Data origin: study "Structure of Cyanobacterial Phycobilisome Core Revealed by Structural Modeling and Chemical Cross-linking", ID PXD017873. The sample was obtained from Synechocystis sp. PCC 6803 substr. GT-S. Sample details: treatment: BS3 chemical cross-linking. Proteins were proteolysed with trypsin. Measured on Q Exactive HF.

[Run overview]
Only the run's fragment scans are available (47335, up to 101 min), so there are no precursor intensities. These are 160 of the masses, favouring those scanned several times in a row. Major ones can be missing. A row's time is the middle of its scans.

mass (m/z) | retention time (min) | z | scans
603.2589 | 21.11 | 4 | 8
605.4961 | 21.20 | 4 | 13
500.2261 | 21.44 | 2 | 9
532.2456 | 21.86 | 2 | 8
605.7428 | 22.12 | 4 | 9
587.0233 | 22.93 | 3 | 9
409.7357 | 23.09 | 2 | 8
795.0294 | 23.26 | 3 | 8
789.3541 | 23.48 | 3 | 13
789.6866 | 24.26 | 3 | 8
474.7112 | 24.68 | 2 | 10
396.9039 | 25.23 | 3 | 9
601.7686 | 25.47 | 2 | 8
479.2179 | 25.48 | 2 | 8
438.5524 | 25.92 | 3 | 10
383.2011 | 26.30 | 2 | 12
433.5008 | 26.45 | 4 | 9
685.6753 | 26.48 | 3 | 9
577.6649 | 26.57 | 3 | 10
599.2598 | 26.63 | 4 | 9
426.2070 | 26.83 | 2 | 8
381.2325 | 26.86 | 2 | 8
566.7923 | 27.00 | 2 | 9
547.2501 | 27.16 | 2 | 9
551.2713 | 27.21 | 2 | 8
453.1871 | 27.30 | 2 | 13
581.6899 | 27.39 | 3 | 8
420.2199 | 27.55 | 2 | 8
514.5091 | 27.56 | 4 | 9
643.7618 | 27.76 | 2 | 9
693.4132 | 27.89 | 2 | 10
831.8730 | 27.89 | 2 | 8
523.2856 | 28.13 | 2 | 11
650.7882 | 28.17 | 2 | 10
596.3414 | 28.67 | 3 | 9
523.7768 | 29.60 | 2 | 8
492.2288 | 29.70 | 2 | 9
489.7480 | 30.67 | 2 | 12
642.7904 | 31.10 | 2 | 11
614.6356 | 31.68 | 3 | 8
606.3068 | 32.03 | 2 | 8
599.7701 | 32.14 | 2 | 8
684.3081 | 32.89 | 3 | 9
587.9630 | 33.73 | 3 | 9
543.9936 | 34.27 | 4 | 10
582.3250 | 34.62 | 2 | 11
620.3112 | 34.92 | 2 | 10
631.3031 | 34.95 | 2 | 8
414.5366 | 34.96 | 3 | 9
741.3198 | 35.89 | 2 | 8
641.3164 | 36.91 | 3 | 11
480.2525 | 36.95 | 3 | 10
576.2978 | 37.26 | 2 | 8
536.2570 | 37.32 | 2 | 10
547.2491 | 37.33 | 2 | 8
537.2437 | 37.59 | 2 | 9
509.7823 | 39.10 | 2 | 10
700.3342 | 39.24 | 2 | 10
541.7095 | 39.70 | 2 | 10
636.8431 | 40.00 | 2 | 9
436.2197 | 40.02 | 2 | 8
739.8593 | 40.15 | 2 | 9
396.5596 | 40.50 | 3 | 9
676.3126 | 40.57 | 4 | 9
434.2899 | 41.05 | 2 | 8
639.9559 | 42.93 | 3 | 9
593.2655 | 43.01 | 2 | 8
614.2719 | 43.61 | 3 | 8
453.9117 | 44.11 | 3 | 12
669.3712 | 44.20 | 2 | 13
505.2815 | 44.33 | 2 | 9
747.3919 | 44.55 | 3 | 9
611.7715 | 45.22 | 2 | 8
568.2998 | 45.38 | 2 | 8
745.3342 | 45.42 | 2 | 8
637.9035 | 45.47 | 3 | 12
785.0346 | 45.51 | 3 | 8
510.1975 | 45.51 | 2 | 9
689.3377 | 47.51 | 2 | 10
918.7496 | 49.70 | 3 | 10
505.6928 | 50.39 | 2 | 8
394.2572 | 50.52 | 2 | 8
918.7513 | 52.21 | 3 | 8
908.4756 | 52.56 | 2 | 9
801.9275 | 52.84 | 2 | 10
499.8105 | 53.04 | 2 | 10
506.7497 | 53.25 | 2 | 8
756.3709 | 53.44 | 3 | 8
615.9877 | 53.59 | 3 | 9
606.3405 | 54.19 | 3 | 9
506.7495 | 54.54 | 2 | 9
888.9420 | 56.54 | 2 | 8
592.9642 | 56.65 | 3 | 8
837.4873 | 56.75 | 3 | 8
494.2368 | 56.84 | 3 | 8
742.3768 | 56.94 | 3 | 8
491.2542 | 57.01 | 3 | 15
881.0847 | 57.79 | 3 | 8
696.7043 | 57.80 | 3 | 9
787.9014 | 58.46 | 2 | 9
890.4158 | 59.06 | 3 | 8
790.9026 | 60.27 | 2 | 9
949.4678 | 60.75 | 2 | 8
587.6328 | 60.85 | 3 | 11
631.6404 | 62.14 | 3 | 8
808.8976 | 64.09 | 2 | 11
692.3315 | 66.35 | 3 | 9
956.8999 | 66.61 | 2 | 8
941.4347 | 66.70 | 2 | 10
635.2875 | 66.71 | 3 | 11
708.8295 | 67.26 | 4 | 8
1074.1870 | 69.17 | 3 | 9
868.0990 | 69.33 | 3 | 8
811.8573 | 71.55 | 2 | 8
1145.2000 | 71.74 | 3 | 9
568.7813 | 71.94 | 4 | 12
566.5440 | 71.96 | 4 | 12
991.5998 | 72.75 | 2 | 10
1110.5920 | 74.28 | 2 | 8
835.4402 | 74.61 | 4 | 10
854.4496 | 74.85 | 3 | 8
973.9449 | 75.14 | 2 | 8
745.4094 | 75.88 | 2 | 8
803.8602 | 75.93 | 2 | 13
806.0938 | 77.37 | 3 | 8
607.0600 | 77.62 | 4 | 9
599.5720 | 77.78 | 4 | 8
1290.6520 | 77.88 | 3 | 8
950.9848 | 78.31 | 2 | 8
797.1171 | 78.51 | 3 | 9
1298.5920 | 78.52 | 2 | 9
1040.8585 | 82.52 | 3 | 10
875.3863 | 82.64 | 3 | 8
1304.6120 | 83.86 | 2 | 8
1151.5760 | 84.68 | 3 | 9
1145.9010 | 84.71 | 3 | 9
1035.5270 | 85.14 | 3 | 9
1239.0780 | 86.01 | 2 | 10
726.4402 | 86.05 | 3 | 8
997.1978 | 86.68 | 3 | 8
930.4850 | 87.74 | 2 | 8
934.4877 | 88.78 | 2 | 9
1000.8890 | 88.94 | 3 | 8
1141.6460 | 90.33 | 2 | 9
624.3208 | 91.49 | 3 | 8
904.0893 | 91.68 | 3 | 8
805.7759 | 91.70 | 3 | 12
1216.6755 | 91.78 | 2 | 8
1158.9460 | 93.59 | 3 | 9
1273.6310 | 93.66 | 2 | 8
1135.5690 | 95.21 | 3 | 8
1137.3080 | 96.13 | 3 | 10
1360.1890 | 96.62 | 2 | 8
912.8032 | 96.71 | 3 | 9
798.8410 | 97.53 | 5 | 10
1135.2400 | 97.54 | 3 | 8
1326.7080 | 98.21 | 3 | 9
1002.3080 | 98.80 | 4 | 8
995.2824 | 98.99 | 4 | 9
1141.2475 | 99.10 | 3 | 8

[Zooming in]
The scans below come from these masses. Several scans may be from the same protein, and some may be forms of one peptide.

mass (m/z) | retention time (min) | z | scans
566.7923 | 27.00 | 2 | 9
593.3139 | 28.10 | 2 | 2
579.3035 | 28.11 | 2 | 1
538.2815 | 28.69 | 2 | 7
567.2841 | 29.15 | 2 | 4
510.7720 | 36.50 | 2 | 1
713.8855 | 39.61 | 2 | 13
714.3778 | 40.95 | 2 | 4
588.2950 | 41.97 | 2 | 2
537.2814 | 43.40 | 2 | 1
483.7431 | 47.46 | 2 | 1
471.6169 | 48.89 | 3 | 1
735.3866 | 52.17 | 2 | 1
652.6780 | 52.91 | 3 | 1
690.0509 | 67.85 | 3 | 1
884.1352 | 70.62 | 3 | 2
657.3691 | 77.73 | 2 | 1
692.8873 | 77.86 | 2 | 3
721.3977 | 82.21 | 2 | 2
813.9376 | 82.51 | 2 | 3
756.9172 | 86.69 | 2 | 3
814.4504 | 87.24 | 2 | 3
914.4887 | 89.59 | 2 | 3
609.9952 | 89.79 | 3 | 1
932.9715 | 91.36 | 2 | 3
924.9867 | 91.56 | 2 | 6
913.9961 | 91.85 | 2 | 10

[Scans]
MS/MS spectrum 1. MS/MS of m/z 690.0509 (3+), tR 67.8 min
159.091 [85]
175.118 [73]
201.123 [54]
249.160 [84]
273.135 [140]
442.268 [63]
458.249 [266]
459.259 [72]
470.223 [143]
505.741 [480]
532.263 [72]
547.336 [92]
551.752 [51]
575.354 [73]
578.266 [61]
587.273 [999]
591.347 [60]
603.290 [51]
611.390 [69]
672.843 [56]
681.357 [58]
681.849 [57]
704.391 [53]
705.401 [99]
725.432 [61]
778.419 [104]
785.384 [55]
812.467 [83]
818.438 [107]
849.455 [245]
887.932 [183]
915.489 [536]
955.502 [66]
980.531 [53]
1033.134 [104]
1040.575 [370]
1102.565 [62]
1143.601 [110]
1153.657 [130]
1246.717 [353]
Marked peaks:
m/z 175.118: y1
m/z 458.249: y8^2
m/z 575.354: y5
m/z 611.390: b5
m/z 704.391: y6
m/z 725.432: b6
m/z 812.467: b7
m/z 818.438: y7
m/z 915.489: y8
m/z 1040.575: b9
m/z 1143.601: y10
m/z 1153.657: b10
Candidate sequences: {"LRDLLNSLDLPNESIVTR": 0.99}
Protein: Sulfite reductase [ferredoxin] (sir, P72854)

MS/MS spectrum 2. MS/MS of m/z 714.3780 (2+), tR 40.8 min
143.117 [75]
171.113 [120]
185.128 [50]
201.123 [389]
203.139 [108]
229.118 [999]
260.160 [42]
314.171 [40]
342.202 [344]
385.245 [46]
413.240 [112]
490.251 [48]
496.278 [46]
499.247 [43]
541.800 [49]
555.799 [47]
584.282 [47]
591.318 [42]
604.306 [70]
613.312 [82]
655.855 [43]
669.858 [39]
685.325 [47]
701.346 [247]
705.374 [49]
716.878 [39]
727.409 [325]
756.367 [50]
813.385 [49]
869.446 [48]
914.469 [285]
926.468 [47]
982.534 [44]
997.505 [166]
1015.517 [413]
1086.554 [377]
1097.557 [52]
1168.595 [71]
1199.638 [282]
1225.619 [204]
Marked peaks:
m/z 143.117: int. GL-CO
m/z 171.113: int. GL
m/z 185.128: y2-H2O
m/z 201.123: a2
m/z 203.139: y2
m/z 229.118: b2
m/z 260.160: y3
m/z 314.171: int. ELA
m/z 342.202: b3
m/z 385.245: a4
m/z 413.240: b4
m/z 496.278: b5-H2O
m/z 591.318: y13-H2O^2
m/z 604.306: b13-H2O^2
m/z 613.312: b13^2
m/z 669.858: b14^2
m/z 701.346: y8
m/z 705.374: parent-H2O^2
m/z 727.409: b7
m/z 914.469: y10
m/z 982.534: b10
m/z 997.505: y11-H2O
m/z 1015.517: y11
m/z 1086.554: y12
m/z 1097.557: b11
m/z 1168.595: b12
m/z 1199.638: y13
m/z 1225.619: b13
Candidate sequences: {"VELATGRPGTN(+0.98)AGLA": 0.99}
Protein: Phycobilisome 7.8 kDa linker polypeptide, allophycocyanin-associated, core (apcC, Q01950)

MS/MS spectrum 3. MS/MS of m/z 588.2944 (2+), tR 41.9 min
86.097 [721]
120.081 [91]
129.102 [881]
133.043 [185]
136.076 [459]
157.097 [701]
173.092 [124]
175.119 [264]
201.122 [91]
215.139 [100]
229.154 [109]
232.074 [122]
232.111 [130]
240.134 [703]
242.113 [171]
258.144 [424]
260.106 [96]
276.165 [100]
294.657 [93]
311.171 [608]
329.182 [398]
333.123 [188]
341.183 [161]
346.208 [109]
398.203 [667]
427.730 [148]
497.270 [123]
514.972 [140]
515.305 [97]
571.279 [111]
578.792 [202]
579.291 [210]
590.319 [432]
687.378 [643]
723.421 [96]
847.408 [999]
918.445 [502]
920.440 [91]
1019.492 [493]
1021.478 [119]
Marked peaks:
m/z 86.097: immonium L/I
m/z 129.102: a1
m/z 133.043: immonium C(cam)
m/z 157.097: b1
m/z 173.092: int. TA
m/z 175.119: y1
m/z 232.074: int. AC(+57.02)
m/z 232.111: int. C(+57.02)V-CO
m/z 240.134: b2-H2O
m/z 258.144: b2
m/z 260.106: int. C(+57.02)V
m/z 276.165: y2
m/z 294.657: y5^2
m/z 311.171: b3-H2O
m/z 329.182: b3
m/z 333.123: int. TAC(+57.02)
m/z 571.279: y5-NH3
m/z 579.291: parent-H2O^2
m/z 687.378: y6
m/z 847.408: y7
m/z 918.445: y8
m/z 1019.492: y9
Candidate sequences: {"(+43.01)-ITAC(+57.02)VPSQTR": 0.90}
Protein: Phycobilisome 7.8 kDa linker polypeptide, allophycocyanin-associated, core (apcC, Q01950)

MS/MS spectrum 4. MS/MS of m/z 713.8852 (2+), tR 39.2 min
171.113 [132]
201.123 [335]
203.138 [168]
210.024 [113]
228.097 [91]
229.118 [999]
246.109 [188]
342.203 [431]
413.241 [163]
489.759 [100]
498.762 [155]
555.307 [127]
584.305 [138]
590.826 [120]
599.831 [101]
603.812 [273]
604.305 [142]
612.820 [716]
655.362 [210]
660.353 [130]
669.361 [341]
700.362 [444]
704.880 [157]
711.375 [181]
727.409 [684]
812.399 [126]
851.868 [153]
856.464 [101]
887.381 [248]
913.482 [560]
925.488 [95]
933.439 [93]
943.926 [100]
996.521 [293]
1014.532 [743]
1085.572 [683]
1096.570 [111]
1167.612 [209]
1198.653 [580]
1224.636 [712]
Relative to scan 2, the neutral mass is about 0.99 Da lighter. Shared peaks include scan 2's b2, b3, b4, b7 and y2. Moved by the same mass, divided by the ion's charge: scan 2's b11 to 1096.570, b12 to 1167.612, b13 to 1224.636, b13^2 to 612.820, b14^2 to 669.361.
Marked peaks:
m/z 171.113: int. GL
m/z 201.123: a2
m/z 203.138: y2
m/z 229.118: b2
m/z 342.203: b3
m/z 413.241: b4
m/z 498.762: y11-H2O^2
m/z 584.305: b12^2
m/z 590.826: y13-H2O^2
m/z 599.831: y13^2
m/z 603.812: b13-H2O^2
m/z 604.305: b13-NH3^2
m/z 612.820: b13^2
m/z 660.353: b14-H2O^2
m/z 669.361: b14^2
m/z 700.362: y8
m/z 704.880: parent-H2O^2
m/z 727.409: b7
m/z 856.464: y9
m/z 913.482: y10
m/z 996.521: y11-H2O
m/z 1014.532: y11
m/z 1085.572: y12
m/z 1096.570: b11
m/z 1167.612: b12
m/z 1198.653: y13
m/z 1224.636: b13
Candidate sequences: {"VELATGRPGTNAGLA": 0.99}
Protein: Phycobilisome 7.8 kDa linker polypeptide, allophycocyanin-associated, core (apcC, Q01950)

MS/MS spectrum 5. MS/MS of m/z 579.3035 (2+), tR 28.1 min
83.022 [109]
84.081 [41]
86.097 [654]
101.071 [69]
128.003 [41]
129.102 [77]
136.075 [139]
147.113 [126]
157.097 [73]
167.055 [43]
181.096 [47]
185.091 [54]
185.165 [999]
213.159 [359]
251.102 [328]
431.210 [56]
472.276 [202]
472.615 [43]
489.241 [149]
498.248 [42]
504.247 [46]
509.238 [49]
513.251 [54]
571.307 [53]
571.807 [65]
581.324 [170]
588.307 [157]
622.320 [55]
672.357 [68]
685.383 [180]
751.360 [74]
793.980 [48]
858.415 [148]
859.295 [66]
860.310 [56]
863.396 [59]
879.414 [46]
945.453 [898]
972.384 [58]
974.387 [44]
Marked peaks:
m/z 84.081: immonium K-NH3
m/z 86.097: immonium L/I
m/z 129.102: y1-H2O
m/z 147.113: y1
m/z 185.165: a2
m/z 213.159: b2
m/z 472.276: y4
m/z 672.357: y6
m/z 858.415: y8
m/z 945.453: y9
Candidate sequences: {"VISGEEAPEVK": 0.75}
Protein: Sulfite reductase [ferredoxin] (sir, P72854), if the peptide is right

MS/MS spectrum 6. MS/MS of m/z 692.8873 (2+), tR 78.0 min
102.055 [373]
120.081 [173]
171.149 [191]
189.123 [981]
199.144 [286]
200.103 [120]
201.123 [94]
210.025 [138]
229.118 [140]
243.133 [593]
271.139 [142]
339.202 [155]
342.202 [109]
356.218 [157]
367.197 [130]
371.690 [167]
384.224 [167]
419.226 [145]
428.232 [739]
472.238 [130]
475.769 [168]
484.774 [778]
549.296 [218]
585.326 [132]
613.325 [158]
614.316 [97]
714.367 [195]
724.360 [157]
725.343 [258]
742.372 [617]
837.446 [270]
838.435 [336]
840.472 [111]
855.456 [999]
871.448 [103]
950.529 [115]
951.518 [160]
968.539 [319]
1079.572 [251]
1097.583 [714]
Marked peaks:
m/z 102.055: immonium E
m/z 171.149: int. VV-CO
m/z 189.123: y2
m/z 199.144: int. VV
m/z 200.103: b2
m/z 201.123: int. EV-CO
m/z 229.118: int. EV
m/z 243.133: int. EL
m/z 271.139: b3
m/z 342.202: int. LEV
m/z 356.218: int. ELL
m/z 367.197: b4-NH3
m/z 384.224: b4
m/z 472.238: int. ITQE
m/z 613.325: b6
m/z 724.360: b7-H2O
m/z 725.343: b7-NH3
m/z 742.372: b7
m/z 837.446: b8-H2O
m/z 838.435: b8-NH3
m/z 855.456: b8
m/z 950.529: b9-H2O
m/z 951.518: b9-NH3
m/z 968.539: b9
m/z 1079.572: b10-H2O
m/z 1097.583: b10
Candidate sequences: {"QAAITQELLEVVA": 0.99}
Protein: ATP synthase gamma chain (atpG, P17253)

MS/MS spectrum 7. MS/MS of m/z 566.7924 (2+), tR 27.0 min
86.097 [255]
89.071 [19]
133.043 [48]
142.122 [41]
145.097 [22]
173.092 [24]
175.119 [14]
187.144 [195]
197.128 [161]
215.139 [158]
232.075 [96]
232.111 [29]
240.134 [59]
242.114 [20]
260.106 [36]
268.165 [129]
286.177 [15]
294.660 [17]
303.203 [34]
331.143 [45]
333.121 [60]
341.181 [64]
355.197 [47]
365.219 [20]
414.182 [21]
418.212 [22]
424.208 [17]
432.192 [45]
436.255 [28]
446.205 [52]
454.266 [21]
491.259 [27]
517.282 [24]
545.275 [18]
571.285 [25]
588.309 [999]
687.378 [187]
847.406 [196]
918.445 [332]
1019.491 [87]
Against scan 3, this peptide measures about 43.00 Da lighter. The peaks in common include that scan's y1, y5^2, y6, y7, y8 and y9. Shifted by that mass: scan 3's b2 to 215.139, b3 to 286.177.
Marked peaks:
m/z 86.097: immonium L/I
m/z 133.043: immonium C(cam)
m/z 145.097: int. TA-CO
m/z 173.092: int. TA
m/z 175.119: y1
m/z 187.144: a2
m/z 197.128: b2-H2O
m/z 215.139: b2
m/z 232.075: int. AC(+57.02)
m/z 232.111: int. C(+57.02)V-CO
m/z 260.106: int. C(+57.02)V
m/z 268.165: b3-H2O
m/z 286.177: b3
m/z 294.660: y5^2
m/z 331.143: int. AC(+57.02)V
m/z 333.121: int. TAC(+57.02)
m/z 418.212: a4
m/z 424.208: y7^2
m/z 432.192: int. TAC(+57.02)V
m/z 446.205: b4
m/z 491.259: y4
m/z 517.282: a5
m/z 545.275: b5
m/z 571.285: y5-NH3
m/z 588.309: y5
m/z 687.378: y6
m/z 847.406: y7
m/z 918.445: y8
m/z 1019.491: y9
Candidate sequences: {"ITAC(+57.02)VPSQTR": 0.99}
Protein: Phycobilisome 7.8 kDa linker polypeptide, allophycocyanin-associated, core (apcC, Q01950)

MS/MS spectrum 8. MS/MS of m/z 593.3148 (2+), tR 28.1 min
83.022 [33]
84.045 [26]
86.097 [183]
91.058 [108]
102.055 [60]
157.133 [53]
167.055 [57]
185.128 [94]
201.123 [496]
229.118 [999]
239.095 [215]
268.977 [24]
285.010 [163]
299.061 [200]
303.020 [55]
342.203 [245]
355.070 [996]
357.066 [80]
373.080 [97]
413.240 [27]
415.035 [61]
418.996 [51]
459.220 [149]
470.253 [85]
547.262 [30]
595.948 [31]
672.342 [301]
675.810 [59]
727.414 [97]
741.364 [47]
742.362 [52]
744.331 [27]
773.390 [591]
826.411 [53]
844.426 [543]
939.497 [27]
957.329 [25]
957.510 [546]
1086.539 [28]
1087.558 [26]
Relative to scan 4, this peptide measures about 241.14 Da lighter. The peaks in common include scan 4's b2, b3, b4 and b7. Moved by the same mass: scan 4's y8 to 459.220 (y5 here), y10 to 672.342 (y7 here), y11 to 773.390 (y8 here), y12 to 844.426 (y9 here), y13 to 957.510 (y10 here).
Marked peaks:
m/z 84.045: immonium E-H2O
m/z 86.097: immonium L/I
m/z 102.055: immonium E
m/z 157.133: int. LA-CO
m/z 185.128: int. LA
m/z 201.123: a2
m/z 229.118: b2
m/z 342.203: b3
m/z 413.240: b4
m/z 459.220: y5
m/z 470.253: y10-H2O^2
m/z 672.342: y7
m/z 727.414: b7
m/z 773.390: y8
m/z 826.411: y9-H2O
m/z 844.426: y9
m/z 939.497: y10-H2O
m/z 957.510: y10
Candidate sequences: {"VELATGRPGTNA": 0.99}
Protein: Phycobilisome 7.8 kDa linker polypeptide, allophycocyanin-associated, core (apcC, Q01950)

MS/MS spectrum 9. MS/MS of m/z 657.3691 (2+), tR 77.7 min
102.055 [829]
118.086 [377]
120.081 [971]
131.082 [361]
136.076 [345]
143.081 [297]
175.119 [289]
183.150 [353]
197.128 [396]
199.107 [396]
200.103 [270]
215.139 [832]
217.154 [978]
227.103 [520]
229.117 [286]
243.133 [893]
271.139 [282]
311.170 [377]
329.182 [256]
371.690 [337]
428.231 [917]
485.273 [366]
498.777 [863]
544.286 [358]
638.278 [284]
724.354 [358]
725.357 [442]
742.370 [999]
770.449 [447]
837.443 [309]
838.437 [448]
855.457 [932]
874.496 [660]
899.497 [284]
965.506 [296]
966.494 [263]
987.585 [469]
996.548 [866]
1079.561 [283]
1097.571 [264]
Against scan 6, this peptide measures about 71.04 Da lighter. The peaks in common include that scan's b2, b3, b7, b8 and b10. Shifted by that mass: scan 6's y2 to 118.086 (y1 here).
Marked peaks:
m/z 102.055: immonium E
m/z 118.086: y1
m/z 200.103: b2
m/z 217.154: y2
m/z 271.139: b3
m/z 485.273: b5
m/z 724.354: b7-H2O
m/z 742.370: b7
m/z 837.443: b8-H2O
m/z 838.437: b8-NH3
m/z 855.457: b8
m/z 1079.561: b10-H2O
m/z 1097.571: b10
Candidate sequences: {"QAAITQELLEVV": 0.99}
Protein: ATP synthase gamma chain (atpG, P17253)

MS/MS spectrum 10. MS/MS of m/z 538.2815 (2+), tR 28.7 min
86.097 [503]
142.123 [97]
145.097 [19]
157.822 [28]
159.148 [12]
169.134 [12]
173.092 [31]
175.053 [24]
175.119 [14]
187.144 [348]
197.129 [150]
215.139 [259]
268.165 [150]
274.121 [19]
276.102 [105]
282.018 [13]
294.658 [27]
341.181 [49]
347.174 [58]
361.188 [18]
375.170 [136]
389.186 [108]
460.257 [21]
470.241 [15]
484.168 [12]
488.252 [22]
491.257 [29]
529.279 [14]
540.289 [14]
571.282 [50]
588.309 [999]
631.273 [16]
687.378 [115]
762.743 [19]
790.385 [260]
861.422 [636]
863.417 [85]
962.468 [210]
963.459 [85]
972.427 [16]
Against scan 7, the neutral mass is about 57.02 Da lighter. Shared peaks include scan 7's b2, y1, y4, y5, y5^2 and y6. Moved by the same mass: that scan's b4 to 389.186, b5 to 488.252, y7 to 790.385, y8 to 861.422, y9 to 962.468.
Marked peaks:
m/z 86.097: immonium L/I
m/z 145.097: int. TA-CO
m/z 173.092: int. TA
m/z 175.053: int. AC
m/z 175.119: y1
m/z 187.144: a2
m/z 197.129: b2-H2O
m/z 215.139: b2
m/z 268.165: b3-H2O
m/z 274.121: int. ACV
m/z 276.102: int. TAC
m/z 294.658: y5^2
m/z 361.188: a4
m/z 375.170: int. TACV
m/z 389.186: b4
m/z 460.257: a5
m/z 470.241: b5-H2O
m/z 488.252: b5
m/z 491.257: y4
m/z 529.279: parent-H2O^2
m/z 571.282: y5-NH3
m/z 588.309: y5
m/z 687.378: y6
m/z 790.385: y7
m/z 861.422: y8
m/z 962.468: y9
Candidate sequences: {"ITACVPSQTR": 0.99}
Protein: Phycobilisome 7.8 kDa linker polypeptide, allophycocyanin-associated, core (apcC, Q01950)

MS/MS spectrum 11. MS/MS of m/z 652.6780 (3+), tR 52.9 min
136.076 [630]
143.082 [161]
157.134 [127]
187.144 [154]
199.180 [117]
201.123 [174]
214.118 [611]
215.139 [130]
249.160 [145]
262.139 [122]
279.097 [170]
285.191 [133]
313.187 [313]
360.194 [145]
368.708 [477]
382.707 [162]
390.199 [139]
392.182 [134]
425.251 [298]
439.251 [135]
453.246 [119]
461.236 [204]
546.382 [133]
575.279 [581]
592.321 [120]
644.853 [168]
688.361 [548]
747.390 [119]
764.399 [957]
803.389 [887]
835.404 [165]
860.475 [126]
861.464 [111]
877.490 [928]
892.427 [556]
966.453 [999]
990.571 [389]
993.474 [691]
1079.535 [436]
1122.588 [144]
Marked peaks:
m/z 136.076: immonium Y
m/z 187.144: a2
m/z 215.139: b2
m/z 262.139: y2
m/z 279.097: int. YD
m/z 382.707: b7^2
m/z 390.199: y3
m/z 392.182: int. LYD
m/z 439.251: b8^2
m/z 461.236: y4
m/z 575.279: y5
m/z 688.361: y6
m/z 764.399: b7
m/z 803.389: y7
m/z 877.490: b8
m/z 966.453: y8
m/z 990.571: b9
m/z 1079.535: y9
Candidate sequences: {"LTANHNILLYDINAQDK": 0.99}
Protein: Sulfite reductase [ferredoxin] (sir, P72854)

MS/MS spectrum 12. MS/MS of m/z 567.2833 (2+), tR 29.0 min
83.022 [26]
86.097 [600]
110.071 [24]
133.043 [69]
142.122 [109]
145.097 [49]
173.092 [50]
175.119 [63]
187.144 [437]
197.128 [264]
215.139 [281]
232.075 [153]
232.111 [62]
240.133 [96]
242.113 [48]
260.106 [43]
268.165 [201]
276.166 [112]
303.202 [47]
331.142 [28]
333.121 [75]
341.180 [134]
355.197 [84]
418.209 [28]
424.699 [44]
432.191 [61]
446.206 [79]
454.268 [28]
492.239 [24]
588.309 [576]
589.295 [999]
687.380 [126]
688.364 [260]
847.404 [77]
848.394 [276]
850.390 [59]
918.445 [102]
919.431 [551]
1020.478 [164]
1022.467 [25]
Relative to scan 7, this peptide measures about 0.98 Da heavier. The peaks in common include scan 7's b2, b4 and y1. Moved by the same mass, divided by the ion's charge: scan 7's y4 to 492.239, y5 to 589.295, y6 to 688.364, y7 to 848.394, y7^2 to 424.699.
Marked peaks:
m/z 86.097: immonium L/I
m/z 133.043: immonium C(cam)
m/z 145.097: int. TA-CO
m/z 173.092: int. TA
m/z 175.119: y1
m/z 187.144: a2
m/z 197.128: b2-H2O
m/z 215.139: b2
m/z 232.075: int. AC(+57.02)
m/z 232.111: int. C(+57.02)V-CO
m/z 260.106: int. C(+57.02)V
m/z 268.165: b3-H2O
m/z 276.166: y2
m/z 331.142: int. AC(+57.02)V
m/z 333.121: int. TAC(+57.02)
m/z 418.209: a4
m/z 424.699: y7^2
m/z 432.191: int. TAC(+57.02)V
m/z 446.206: b4
m/z 492.239: y4
m/z 589.295: y5
m/z 688.364: y6
m/z 848.394: y7
m/z 919.431: y8
m/z 1020.478: y9
Candidate sequences: {"ITAC(+57.02)VPSQ(+0.98)TR": 0.95}
Protein: Phycobilisome 7.8 kDa linker polypeptide, allophycocyanin-associated, core (apcC, Q01950)

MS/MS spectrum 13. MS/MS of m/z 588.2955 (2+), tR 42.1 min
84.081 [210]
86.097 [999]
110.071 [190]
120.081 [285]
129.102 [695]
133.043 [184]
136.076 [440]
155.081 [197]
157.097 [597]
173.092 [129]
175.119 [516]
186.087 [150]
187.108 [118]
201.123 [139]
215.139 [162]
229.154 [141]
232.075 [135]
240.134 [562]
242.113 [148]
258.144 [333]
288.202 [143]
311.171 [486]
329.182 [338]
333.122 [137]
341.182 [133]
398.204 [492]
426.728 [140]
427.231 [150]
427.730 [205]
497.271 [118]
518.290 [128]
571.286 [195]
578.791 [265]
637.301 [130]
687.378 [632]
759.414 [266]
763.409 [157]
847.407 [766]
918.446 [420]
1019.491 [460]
The same precursor as scan 3 and at about the same time. The peaks in common include that scan's b1, b2, b3, y1, y6, y7, y8 and y9.
Marked peaks:
m/z 86.097: immonium L/I
m/z 129.102: a1
m/z 133.043: immonium C(cam)
m/z 155.081: int. TA-H2O
m/z 157.097: b1
m/z 173.092: int. TA
m/z 175.119: y1
m/z 232.075: int. AC(+57.02)
m/z 240.134: b2-H2O
m/z 258.144: b2
m/z 311.171: b3-H2O
m/z 329.182: b3
m/z 333.122: int. TAC(+57.02)
m/z 571.286: y5-NH3
m/z 687.378: y6
m/z 847.407: y7
m/z 918.446: y8
m/z 1019.491: y9
Candidate sequences: {"(+43.01)-ITAC(+57.02)VPSQTR": 0.90}
Protein: Phycobilisome 7.8 kDa linker polypeptide, allophycocyanin-associated, core (apcC, Q01950)

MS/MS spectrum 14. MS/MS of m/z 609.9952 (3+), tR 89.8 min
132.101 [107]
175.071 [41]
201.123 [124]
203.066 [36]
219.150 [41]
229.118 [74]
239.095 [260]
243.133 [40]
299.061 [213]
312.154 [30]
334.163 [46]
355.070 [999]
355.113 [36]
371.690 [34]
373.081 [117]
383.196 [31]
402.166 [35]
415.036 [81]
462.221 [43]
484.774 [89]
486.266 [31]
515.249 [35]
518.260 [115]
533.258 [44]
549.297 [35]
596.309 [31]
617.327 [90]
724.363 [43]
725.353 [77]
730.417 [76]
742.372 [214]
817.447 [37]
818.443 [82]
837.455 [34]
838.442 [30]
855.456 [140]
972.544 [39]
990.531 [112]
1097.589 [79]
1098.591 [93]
Relative to scan 6, the neutral mass is about 443.20 Da heavier. The peaks in common include scan 6's b7, b8 and b10.
Marked peaks:
m/z 132.101: y1
m/z 201.123: y2-H2O
m/z 334.163: y3
m/z 462.221: y5
m/z 515.249: y6-H2O
m/z 533.258: y6
m/z 596.309: b6-NH3
m/z 724.363: b7-H2O
m/z 725.353: b7-NH3
m/z 742.372: b7
m/z 837.455: b8-H2O
m/z 838.442: b8-NH3
m/z 855.456: b8
m/z 1097.589: b10
m/z 1098.591: b10 iso1
Candidate sequences: {"QAAITQELLEVVAGAN(+0.98)SL": 0.90}
Protein: ATP synthase gamma chain (atpG, P17253)

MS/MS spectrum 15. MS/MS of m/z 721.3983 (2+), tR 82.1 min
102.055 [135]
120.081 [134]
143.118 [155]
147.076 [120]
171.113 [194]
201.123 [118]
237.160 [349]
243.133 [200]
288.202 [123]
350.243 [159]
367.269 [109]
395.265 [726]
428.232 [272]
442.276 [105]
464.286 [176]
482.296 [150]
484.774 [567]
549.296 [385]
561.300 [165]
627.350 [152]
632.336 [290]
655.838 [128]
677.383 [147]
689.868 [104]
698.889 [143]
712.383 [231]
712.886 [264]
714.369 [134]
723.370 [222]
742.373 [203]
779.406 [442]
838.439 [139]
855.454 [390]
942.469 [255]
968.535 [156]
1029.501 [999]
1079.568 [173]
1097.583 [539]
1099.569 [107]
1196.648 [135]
Against scan 6, this peptide measures about 57.02 Da heavier. Shared peaks include that scan's b7, b8, b9 and b10.
Marked peaks:
m/z 102.055: immonium E
m/z 147.076: y2
m/z 712.886: parent-NH3^2
m/z 742.373: b7
m/z 855.454: b8
m/z 968.535: b9
m/z 1079.568: b10-H2O
m/z 1097.583: b10
m/z 1196.648: b11
Candidate sequences: {"QAAITQELLEVVAG": 0.90}
Protein: ATP synthase gamma chain (atpG, P17253)

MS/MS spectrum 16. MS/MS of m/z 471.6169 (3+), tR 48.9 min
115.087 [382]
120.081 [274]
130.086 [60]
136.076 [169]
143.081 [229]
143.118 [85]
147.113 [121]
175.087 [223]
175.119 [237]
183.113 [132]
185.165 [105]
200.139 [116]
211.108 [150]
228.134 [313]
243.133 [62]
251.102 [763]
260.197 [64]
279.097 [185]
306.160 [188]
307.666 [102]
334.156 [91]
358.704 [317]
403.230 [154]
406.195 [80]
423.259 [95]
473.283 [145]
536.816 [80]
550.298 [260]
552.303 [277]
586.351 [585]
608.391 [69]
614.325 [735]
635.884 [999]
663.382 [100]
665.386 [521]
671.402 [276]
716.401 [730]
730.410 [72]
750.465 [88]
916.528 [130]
Marked peaks:
m/z 115.087: a2
m/z 120.081: immonium F
m/z 143.081: b2
m/z 175.119: y1
m/z 403.230: y3
m/z 536.816: y9^2
m/z 550.298: y4
m/z 586.351: y10^2
m/z 635.884: y11^2
m/z 663.382: y5
m/z 671.402: y12^2
m/z 750.465: b8
m/z 916.528: y8
Candidate sequences: {"AAVVRPGVLFVER": 0.99}
Protein: Carboxysome shell protein CcmP (ccmP, Q55550)

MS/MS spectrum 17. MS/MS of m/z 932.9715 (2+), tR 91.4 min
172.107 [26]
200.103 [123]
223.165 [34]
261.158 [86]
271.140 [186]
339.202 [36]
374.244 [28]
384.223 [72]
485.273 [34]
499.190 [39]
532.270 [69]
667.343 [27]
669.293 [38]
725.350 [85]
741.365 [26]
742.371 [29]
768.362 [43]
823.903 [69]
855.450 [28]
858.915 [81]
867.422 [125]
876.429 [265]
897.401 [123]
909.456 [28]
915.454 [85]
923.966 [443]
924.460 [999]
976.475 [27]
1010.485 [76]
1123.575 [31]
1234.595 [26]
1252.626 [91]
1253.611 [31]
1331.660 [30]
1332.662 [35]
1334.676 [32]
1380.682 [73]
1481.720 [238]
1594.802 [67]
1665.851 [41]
Marked peaks: none
Candidate sequences: no peptide assigned

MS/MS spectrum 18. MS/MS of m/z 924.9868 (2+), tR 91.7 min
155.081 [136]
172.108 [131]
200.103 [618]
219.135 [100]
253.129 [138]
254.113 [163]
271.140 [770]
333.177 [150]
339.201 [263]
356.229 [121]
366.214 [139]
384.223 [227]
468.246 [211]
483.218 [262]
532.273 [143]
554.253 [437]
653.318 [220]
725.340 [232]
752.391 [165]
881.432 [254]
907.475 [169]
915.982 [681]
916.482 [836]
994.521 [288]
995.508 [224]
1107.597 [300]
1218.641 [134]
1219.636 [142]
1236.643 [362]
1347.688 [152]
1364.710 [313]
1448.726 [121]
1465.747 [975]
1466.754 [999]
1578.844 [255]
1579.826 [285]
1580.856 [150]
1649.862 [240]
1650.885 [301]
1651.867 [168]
Marked peaks: none
Candidate sequences: unidentified

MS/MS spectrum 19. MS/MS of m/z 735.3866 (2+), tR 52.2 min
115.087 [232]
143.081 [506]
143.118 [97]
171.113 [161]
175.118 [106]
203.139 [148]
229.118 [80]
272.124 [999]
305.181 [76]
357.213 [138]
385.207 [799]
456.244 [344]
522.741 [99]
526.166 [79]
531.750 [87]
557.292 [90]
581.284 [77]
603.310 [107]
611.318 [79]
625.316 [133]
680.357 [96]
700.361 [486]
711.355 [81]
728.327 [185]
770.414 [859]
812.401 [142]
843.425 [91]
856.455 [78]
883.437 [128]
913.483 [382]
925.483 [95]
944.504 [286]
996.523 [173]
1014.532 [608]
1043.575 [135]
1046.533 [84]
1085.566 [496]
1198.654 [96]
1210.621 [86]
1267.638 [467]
Relative to scan 4, this peptide measures about 43.00 Da heavier. Shared peaks include that scan's y2, y8, y9, y10, y11, y12 and y13. Moved by the same mass: scan 4's b2 to 272.124, b3 to 385.207, b4 to 456.244, b7 to 770.414, b12 to 1210.621.
Marked peaks:
m/z 115.087: a1
m/z 143.081: b1
m/z 143.118: int. GL-CO
m/z 171.113: int. GL
m/z 203.139: y2
m/z 272.124: b2
m/z 357.213: a3
m/z 385.207: b3
m/z 456.244: b4
m/z 557.292: b5
m/z 603.310: y7
m/z 625.316: b13-H2O^2
m/z 700.361: y8
m/z 770.414: b7
m/z 856.455: y9
m/z 913.483: y10
m/z 996.523: y11-H2O
m/z 1014.532: y11
m/z 1085.566: y12
m/z 1198.654: y13
m/z 1210.621: b12
m/z 1267.638: b13
Candidate sequences: {"(+43.01)-VELATGRPGTNAGLA": 0.90}
Protein: Phycobilisome 7.8 kDa linker polypeptide, allophycocyanin-associated, core (apcC, Q01950)

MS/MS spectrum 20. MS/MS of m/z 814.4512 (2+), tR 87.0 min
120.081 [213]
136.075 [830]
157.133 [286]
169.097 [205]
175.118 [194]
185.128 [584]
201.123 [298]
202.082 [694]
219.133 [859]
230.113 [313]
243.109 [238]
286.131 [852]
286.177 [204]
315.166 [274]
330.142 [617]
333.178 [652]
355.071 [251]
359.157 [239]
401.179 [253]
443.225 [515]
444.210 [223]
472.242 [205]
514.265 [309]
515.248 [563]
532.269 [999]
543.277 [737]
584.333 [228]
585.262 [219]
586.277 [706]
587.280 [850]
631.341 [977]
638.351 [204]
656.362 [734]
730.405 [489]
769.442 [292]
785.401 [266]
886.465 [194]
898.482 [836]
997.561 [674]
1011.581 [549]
Marked peaks:
m/z 157.133: a2
m/z 185.128: b2
m/z 201.123: y2-H2O
m/z 202.082: int. NS
m/z 219.133: y2
m/z 230.113: int. TQ
m/z 243.109: int. GAN
m/z 286.177: b3
m/z 315.166: y3-H2O
m/z 330.142: int. GANS
m/z 333.178: y3
m/z 359.157: int. TQE
m/z 443.225: y5-H2O
m/z 444.210: y5-NH3
m/z 472.242: int. ITQE
m/z 514.265: y6-H2O
m/z 515.248: y6-NH3
m/z 532.269: y6
m/z 543.277: b5
m/z 631.341: y7
m/z 638.351: b6-H2O
m/z 656.362: b6
m/z 730.405: y8
m/z 769.442: b7
m/z 898.482: b8
m/z 997.561: b9
Candidate sequences: {"AITQELLEVVAGANSL": 0.99}
Protein: ATP synthase gamma chain (atpG, P17253)

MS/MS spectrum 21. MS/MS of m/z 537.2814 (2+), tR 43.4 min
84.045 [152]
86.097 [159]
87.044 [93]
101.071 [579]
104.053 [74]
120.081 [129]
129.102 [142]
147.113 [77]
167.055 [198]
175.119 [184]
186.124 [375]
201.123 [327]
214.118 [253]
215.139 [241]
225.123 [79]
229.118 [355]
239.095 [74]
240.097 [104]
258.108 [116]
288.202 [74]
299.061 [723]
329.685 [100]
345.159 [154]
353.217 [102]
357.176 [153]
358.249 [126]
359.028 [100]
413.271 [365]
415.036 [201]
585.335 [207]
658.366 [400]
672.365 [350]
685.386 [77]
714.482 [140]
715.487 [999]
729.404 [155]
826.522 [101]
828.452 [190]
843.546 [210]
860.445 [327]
Marked peaks:
m/z 104.053: immonium M
m/z 120.081: immonium F
m/z 175.119: y1
m/z 186.124: a2
m/z 214.118: b2
m/z 329.685: y6^2
m/z 345.159: b3
m/z 658.366: y6
m/z 729.404: y7
m/z 860.445: y8
Candidate sequences: {"NVMAPAAPFR": 0.90}
Protein: Sulfite reductase [ferredoxin] (sir, P72854)

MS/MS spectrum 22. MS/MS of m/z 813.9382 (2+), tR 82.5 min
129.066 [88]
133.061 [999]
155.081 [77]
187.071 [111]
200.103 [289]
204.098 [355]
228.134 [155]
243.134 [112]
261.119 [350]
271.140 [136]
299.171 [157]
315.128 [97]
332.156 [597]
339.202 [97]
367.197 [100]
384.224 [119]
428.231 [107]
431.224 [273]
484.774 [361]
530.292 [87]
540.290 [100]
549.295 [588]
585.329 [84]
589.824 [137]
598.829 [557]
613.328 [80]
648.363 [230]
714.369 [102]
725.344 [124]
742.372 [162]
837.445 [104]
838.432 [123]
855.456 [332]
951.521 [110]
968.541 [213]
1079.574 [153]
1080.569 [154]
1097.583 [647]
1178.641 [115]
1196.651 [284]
Relative to scan 15, this peptide measures about 185.08 Da heavier. Recurring here: that scan's b7, b8, b9, b10 and b11. Shifted by that mass: scan 15's y2 to 332.156 (y4 here).
Marked peaks:
m/z 129.066: int. AG
m/z 133.061: y1
m/z 187.071: y2-NH3
m/z 200.103: b2
m/z 204.098: y2
m/z 228.134: int. VAG
m/z 243.134: int. EL
m/z 261.119: y3
m/z 271.140: b3
m/z 299.171: int. VAGA
m/z 315.128: y4-NH3
m/z 332.156: y4
m/z 367.197: b4-NH3
m/z 384.224: b4
m/z 431.224: y5
m/z 530.292: y6
m/z 613.328: b6
m/z 725.344: b7-NH3
m/z 742.372: b7
m/z 837.445: b8-H2O
m/z 838.432: b8-NH3
m/z 855.456: b8
m/z 951.521: b9-NH3
m/z 968.541: b9
m/z 1079.574: b10-H2O
m/z 1080.569: b10-H2O iso1
m/z 1097.583: b10
m/z 1178.641: b11-H2O
m/z 1196.651: b11
Candidate sequences: {"QAAITQELLEVVAGAN": 0.99}
Protein: ATP synthase gamma chain (atpG, P17253)

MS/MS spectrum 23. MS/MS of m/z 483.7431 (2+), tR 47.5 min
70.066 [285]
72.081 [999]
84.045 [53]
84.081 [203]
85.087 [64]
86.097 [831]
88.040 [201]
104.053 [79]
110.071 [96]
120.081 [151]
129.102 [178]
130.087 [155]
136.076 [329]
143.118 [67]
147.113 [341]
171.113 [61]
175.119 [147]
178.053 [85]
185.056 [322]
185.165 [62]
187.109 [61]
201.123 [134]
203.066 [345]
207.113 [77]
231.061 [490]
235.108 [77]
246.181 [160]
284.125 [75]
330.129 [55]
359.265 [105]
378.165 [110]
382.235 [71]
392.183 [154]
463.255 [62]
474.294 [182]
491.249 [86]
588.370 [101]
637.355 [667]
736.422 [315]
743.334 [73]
Marked peaks:
m/z 72.081: immonium V
m/z 84.081: immonium K-NH3
m/z 86.097: immonium L/I
m/z 88.040: a1
m/z 129.102: y1-H2O
m/z 130.087: y1-NH3
m/z 136.076: immonium Y
m/z 147.113: y1
m/z 203.066: a2
m/z 231.061: b2
m/z 246.181: y2
m/z 330.129: b3
m/z 359.265: y3
m/z 378.165: int. DVY
m/z 392.183: int. YDL
m/z 474.294: y4
m/z 491.249: int. VYDL
m/z 637.355: y5
m/z 736.422: y6
Candidate sequences: {"DDVYDLVK": 0.99}
Protein: Sulfite reductase [ferredoxin] (sir, P72854)

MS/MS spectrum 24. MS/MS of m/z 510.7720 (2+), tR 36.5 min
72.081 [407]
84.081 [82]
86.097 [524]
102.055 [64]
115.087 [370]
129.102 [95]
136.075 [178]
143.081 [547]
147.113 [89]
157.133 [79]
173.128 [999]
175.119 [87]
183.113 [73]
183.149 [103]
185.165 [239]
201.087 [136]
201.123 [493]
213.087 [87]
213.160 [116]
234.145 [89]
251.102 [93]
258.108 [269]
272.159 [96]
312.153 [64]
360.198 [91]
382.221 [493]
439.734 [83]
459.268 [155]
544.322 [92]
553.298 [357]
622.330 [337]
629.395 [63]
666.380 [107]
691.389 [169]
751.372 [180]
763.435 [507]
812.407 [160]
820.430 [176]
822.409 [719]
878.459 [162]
Marked peaks:
m/z 72.081: immonium V
m/z 84.081: immonium K-NH3
m/z 86.097: immonium L/I
m/z 115.087: a2
m/z 129.102: y1-H2O
m/z 136.075: immonium Y
m/z 143.081: b2
m/z 147.113: y1
m/z 213.087: int. DP
m/z 234.145: y2
m/z 258.108: b3
m/z 382.221: y7^2
m/z 439.734: y8^2
m/z 553.298: y5
m/z 666.380: y6
m/z 763.435: y7
m/z 878.459: y8
Candidate sequences: {"AADPIGYVSK": 0.99}
Protein: Sulfite reductase [ferredoxin] (sir, P72854)
Likely also present: SIAEYVQGR (2+, m/z 511.77): y1 175.119, b2 201.123, b3 272.159, y3 360.198, y4 459.268, y5 622.330, y6 751.372, y7 822.409

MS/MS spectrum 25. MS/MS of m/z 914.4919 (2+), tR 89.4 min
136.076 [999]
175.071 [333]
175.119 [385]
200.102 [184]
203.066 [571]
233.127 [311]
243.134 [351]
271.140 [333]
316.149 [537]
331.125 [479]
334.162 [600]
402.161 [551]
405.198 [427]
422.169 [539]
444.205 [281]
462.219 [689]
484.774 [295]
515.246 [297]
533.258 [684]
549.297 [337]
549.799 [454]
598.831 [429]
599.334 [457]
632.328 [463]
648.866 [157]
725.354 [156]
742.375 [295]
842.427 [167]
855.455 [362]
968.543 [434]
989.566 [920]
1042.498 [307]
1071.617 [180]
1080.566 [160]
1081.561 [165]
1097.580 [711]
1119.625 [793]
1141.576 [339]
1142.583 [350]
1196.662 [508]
Same neutral mass as scan 14, at another charge and at about the same time. Shared peaks include that scan's b7, b8, b10, y3, y5 and y6.
Marked peaks:
m/z 175.071: int. N(+0.98)S-CO
m/z 200.102: b2
m/z 203.066: int. N(+0.98)S
m/z 243.134: int. EL
m/z 271.140: b3
m/z 316.149: y3-H2O
m/z 331.125: int. GAN(+0.98)S
m/z 334.162: y3
m/z 405.198: y4
m/z 444.205: y5-H2O
m/z 462.219: y5
m/z 515.246: y6-H2O
m/z 533.258: y6
m/z 632.328: y7
m/z 725.354: b7-NH3
m/z 742.375: b7
m/z 842.427: y9-H2O
m/z 855.455: b8
m/z 968.543: b9
m/z 1080.566: b10-NH3
m/z 1081.561: b10-NH3 iso1
m/z 1097.580: b10
m/z 1196.662: b11
Candidate sequences: {"QAAITQELLEVVAGAN(+0.98)SL": 0.95}
Protein: ATP synthase gamma chain (atpG, P17253)

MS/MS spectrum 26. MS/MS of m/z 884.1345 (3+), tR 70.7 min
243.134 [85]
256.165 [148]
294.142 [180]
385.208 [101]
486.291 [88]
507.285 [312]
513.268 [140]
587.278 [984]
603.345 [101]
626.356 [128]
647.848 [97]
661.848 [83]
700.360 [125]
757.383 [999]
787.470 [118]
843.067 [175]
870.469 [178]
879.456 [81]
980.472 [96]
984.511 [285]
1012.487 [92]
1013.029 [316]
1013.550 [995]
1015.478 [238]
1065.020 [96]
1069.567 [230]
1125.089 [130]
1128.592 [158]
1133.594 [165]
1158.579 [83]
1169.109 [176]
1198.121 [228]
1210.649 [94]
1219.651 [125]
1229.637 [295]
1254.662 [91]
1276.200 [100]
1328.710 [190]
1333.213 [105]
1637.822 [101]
Marked peaks:
m/z 243.134: int. IE
m/z 256.165: b3
m/z 385.208: b4
m/z 507.285: y9^2
m/z 513.268: b5
m/z 603.345: y5
m/z 626.356: b6
m/z 661.848: b12^2
m/z 787.470: y7
m/z 1013.029: y18^2
m/z 1069.567: y19^2
m/z 1125.089: y20-NH3^2
m/z 1128.592: y10
m/z 1133.594: y20^2
m/z 1198.121: y21^2
m/z 1229.637: y11
m/z 1254.662: y22^2
m/z 1328.710: y12
m/z 1637.822: b15
Candidate sequences: {"AAIEQIFQQHGVVTDPEAIDTLVR": 0.90}
Protein: Sulfite reductase [ferredoxin] (sir, P72854)

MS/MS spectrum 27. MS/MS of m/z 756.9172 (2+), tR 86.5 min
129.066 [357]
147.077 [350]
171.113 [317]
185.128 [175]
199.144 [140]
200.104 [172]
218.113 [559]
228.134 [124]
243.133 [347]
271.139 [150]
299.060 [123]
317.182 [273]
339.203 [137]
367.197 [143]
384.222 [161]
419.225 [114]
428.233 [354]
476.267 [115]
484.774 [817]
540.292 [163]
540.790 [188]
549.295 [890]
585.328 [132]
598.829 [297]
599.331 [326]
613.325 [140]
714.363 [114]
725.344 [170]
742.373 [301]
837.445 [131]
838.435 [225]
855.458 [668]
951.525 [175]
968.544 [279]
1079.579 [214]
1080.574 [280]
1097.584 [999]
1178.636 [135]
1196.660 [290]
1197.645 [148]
Against scan 15, this peptide measures about 71.04 Da heavier. Shared peaks include that scan's b7, b8, b9, b10 and b11. Moved by the same mass: scan 15's y2 to 218.113 (y3 here).
Marked peaks:
m/z 129.066: y2-H2O
m/z 147.077: y2
m/z 171.113: int. VA
m/z 185.128: int. AI
m/z 199.144: int. VV
m/z 200.104: b2
m/z 218.113: y3
m/z 228.134: int. VAG
m/z 243.133: int. EL
m/z 271.139: b3
m/z 317.182: y4
m/z 367.197: b4-NH3
m/z 384.222: b4
m/z 613.325: b6
m/z 725.344: b7-NH3
m/z 742.373: b7
m/z 837.445: b8-H2O
m/z 838.435: b8-NH3
m/z 855.458: b8
m/z 951.525: b9-NH3
m/z 968.544: b9
m/z 1079.579: b10-H2O
m/z 1080.574: b10-NH3
m/z 1097.584: b10
m/z 1178.636: b11-H2O
m/z 1196.660: b11
Candidate sequences: {"QAAITQELLEVVAGA": 0.99}
Protein: ATP synthase gamma chain (atpG, P17253)

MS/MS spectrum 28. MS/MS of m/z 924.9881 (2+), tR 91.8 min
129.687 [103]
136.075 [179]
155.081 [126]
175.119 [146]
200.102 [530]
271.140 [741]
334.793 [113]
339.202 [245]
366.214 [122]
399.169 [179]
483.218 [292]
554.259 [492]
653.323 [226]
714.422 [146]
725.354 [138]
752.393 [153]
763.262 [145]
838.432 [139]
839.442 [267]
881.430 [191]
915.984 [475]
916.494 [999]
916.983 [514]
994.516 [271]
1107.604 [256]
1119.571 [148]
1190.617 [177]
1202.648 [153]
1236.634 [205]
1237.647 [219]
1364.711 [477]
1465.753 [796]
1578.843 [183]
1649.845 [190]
Marked peaks: none
Candidate sequences: no reliable match

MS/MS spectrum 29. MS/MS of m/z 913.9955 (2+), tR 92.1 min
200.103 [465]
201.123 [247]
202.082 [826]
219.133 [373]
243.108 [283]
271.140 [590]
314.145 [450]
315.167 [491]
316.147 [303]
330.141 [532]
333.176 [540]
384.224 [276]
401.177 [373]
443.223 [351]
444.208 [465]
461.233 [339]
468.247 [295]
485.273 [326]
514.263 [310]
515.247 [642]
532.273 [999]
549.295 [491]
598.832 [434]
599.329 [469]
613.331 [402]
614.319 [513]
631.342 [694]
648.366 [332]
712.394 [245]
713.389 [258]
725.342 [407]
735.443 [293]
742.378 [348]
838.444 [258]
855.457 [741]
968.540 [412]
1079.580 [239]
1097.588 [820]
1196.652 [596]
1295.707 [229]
Against scan 14, this peptide measures about 0.99 Da lighter. The peaks in common include scan 14's b7, b8 and b10. Moved by the same mass: that scan's y3 to 333.176, y5 to 461.233, y6 to 532.273.
Marked peaks:
m/z 200.103: b2
m/z 201.123: y2-H2O
m/z 202.082: int. NS
m/z 219.133: y2
m/z 243.108: int. GAN
m/z 271.140: b3
m/z 314.145: int. AGAN
m/z 315.167: y3-H2O
m/z 316.147: y3-NH3
m/z 330.141: int. GANS
m/z 333.176: y3
m/z 384.224: b4
m/z 443.223: y5-H2O
m/z 444.208: y5-NH3
m/z 461.233: y5
m/z 468.247: b5-NH3
m/z 485.273: b5
m/z 514.263: y6-H2O
m/z 515.247: y6-NH3
m/z 532.273: y6
m/z 613.331: b6
m/z 614.319: y7-NH3
m/z 631.342: y7
m/z 712.394: y8-H2O
m/z 713.389: y8-NH3
m/z 725.342: b7-NH3
m/z 742.378: b7
m/z 855.457: b8
m/z 968.540: b9
m/z 1079.580: b10-H2O
m/z 1097.588: b10
m/z 1196.652: b11
Candidate sequences: {"QAAITQELLEVVAGANSL": 0.99}
Protein: ATP synthase gamma chain (atpG, P17253)

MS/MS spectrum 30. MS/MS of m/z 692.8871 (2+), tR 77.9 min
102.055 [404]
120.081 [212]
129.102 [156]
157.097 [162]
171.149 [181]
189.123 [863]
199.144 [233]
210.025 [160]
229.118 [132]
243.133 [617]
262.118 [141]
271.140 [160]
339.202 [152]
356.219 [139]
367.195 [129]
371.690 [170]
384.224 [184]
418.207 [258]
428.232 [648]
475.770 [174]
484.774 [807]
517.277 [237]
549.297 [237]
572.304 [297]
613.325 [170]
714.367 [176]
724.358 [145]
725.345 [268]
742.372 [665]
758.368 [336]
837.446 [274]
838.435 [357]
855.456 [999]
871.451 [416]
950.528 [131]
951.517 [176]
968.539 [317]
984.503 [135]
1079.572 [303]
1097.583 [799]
Same precursor as scan 6 and at about the same time. The peaks in common include scan 6's b3, b4, b6, b7, b8, b9, b10 and y2.
Marked peaks:
m/z 102.055: immonium E
m/z 171.149: int. VV-CO
m/z 189.123: y2
m/z 199.144: int. VV
m/z 229.118: int. EV
m/z 243.133: int. EL
m/z 271.140: b3
m/z 356.219: int. ELL
m/z 367.195: b4-NH3
m/z 384.224: b4
m/z 613.325: b6
m/z 724.358: b7-H2O
m/z 725.345: b7-NH3
m/z 742.372: b7
m/z 837.446: b8-H2O
m/z 838.435: b8-NH3
m/z 855.456: b8
m/z 950.528: b9-H2O
m/z 951.517: b9-NH3
m/z 968.539: b9
m/z 1079.572: b10-H2O
m/z 1097.583: b10
Candidate sequences: {"QAAITQELLEVVA": 0.99}
Protein: ATP synthase gamma chain (atpG, P17253)

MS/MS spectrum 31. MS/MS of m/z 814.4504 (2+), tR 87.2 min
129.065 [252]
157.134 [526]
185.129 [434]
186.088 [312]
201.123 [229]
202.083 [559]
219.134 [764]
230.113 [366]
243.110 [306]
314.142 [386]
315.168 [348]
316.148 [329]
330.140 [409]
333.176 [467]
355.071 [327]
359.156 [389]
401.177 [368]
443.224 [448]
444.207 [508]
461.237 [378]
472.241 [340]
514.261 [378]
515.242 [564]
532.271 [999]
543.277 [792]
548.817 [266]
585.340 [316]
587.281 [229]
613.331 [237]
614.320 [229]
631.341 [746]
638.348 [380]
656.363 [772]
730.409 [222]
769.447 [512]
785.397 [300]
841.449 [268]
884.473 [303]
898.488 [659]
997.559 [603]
Same precursor as scan 20 and at about the same time. The peaks in common include that scan's b7, b8, b9, y2, y3, y6, y7 and y8.
Marked peaks:
m/z 129.065: int. AG
m/z 157.134: a2
m/z 185.129: b2
m/z 186.088: int. AN
m/z 201.123: y2-H2O
m/z 202.083: int. NS
m/z 219.134: y2
m/z 230.113: int. TQ
m/z 243.110: int. GAN
m/z 315.168: y3-H2O
m/z 316.148: y3-NH3
m/z 330.140: int. GANS
m/z 333.176: y3
m/z 359.156: int. TQE
m/z 443.224: y5-H2O
m/z 444.207: y5-NH3
m/z 461.237: y5
m/z 472.241: int. ITQE
m/z 514.261: y6-H2O
m/z 515.242: y6-NH3
m/z 532.271: y6
m/z 543.277: b5
m/z 613.331: y7-H2O
m/z 614.320: y7-NH3
m/z 631.341: y7
m/z 638.348: b6-H2O
m/z 656.363: b6
m/z 730.409: y8
m/z 769.447: b7
m/z 841.449: y9-H2O
m/z 898.488: b8
m/z 997.559: b9
Candidate sequences: {"AITQELLEVVAGANSL": 0.99}
Protein: ATP synthase gamma chain (atpG, P17253)

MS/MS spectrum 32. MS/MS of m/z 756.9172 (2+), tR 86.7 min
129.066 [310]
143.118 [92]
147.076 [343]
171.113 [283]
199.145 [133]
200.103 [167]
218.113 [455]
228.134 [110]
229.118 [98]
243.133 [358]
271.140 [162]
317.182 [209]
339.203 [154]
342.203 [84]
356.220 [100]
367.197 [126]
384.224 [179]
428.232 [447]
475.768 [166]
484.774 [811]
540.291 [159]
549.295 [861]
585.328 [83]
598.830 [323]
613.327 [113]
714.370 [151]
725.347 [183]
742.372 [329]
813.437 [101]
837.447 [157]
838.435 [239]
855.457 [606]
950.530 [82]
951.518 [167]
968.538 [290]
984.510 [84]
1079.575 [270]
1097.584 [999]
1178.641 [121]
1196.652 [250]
Same precursor as scan 27 and at about the same time. Shared peaks include that scan's b7, b8, b9, b10, b11, y2, y3 and y4.
Marked peaks:
m/z 129.066: y2-H2O
m/z 143.118: int. VA-CO
m/z 147.076: y2
m/z 171.113: int. VA
m/z 199.145: int. VV
m/z 200.103: b2
m/z 218.113: y3
m/z 228.134: int. VAG
m/z 229.118: int. EV
m/z 243.133: int. EL
m/z 271.140: b3
m/z 317.182: y4
m/z 342.203: int. LEV
m/z 356.220: int. ELL
m/z 367.197: b4-NH3
m/z 384.224: b4
m/z 613.327: b6
m/z 725.347: b7-NH3
m/z 742.372: b7
m/z 837.447: b8-H2O
m/z 838.435: b8-NH3
m/z 855.457: b8
m/z 950.530: b9-H2O
m/z 951.518: b9-NH3
m/z 968.538: b9
m/z 1079.575: b10-H2O
m/z 1097.584: b10
m/z 1178.641: b11-H2O
m/z 1196.652: b11
Candidate sequences: {"QAAITQELLEVVAGA": 0.99}
Protein: ATP synthase gamma chain (atpG, P17253)

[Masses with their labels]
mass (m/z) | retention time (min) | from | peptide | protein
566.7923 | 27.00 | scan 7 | ITAC(+57.02)VPSQTR | apcC
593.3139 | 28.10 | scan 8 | VELATGRPGTNA | apcC
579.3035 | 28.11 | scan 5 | VISGEEAPEVK (uncertain) | sir, if the peptide is right
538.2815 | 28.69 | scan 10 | ITACVPSQTR | apcC
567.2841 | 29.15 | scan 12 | ITAC(+57.02)VPSQ(+0.98)TR | apcC
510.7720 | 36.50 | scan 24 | AADPIGYVSK | sir
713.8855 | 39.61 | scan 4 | VELATGRPGTNAGLA | apcC
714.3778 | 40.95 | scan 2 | VELATGRPGTN(+0.98)AGLA | apcC
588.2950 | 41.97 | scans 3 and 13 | (+43.01)-ITAC(+57.02)VPSQTR | apcC
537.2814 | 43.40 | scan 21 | NVMAPAAPFR | sir
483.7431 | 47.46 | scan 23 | DDVYDLVK | sir
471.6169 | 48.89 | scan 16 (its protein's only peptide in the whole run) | AAVVRPGVLFVER | ccmP (rests on one peptide)
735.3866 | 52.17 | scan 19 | (+43.01)-VELATGRPGTNAGLA | apcC
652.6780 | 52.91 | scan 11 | LTANHNILLYDINAQDK | sir
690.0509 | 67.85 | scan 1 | LRDLLNSLDLPNESIVTR | sir
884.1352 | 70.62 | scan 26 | AAIEQIFQQHGVVTDPEAIDTLVR | sir
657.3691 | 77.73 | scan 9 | QAAITQELLEVV | atpG
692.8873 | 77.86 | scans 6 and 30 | QAAITQELLEVVA | atpG
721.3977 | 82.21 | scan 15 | QAAITQELLEVVAG | atpG
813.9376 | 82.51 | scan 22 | QAAITQELLEVVAGAN | atpG
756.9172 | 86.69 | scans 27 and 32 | QAAITQELLEVVAGA | atpG
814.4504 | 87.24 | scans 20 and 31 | AITQELLEVVAGANSL | atpG
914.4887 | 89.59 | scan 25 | QAAITQELLEVVAGAN(+0.98)SL | atpG
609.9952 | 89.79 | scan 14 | QAAITQELLEVVAGAN(+0.98)SL | atpG
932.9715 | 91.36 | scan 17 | no label | -
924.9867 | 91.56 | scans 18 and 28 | no label | -
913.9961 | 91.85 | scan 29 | QAAITQELLEVVAGANSL | atpG

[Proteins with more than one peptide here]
- Scans 1, 11, 21, 23, 24 and 26: 6 peptides of Sulfite reductase [ferredoxin] (sir, P72854). These scans cover residues 145-154, 284-301, 406-446 and 475-492 of its 635 residues. Scan 5 may belong here too.
- Scans 2, 3, 4, 7, 8, 10, 12, 13 and 19: 3 peptides of Phycobilisome 7.8 kDa linker polypeptide, allophycocyanin-associated, core (apcC, Q01950). These scans cover residues 6-15 and 53-67 of its 67 residues.
- Scans 6, 9, 14, 15, 20, 22, 25, 27, 29, 30, 31 and 32: 7 peptides of ATP synthase gamma chain (atpG, P17253). These scans cover residues 297-314 of its 314 residues.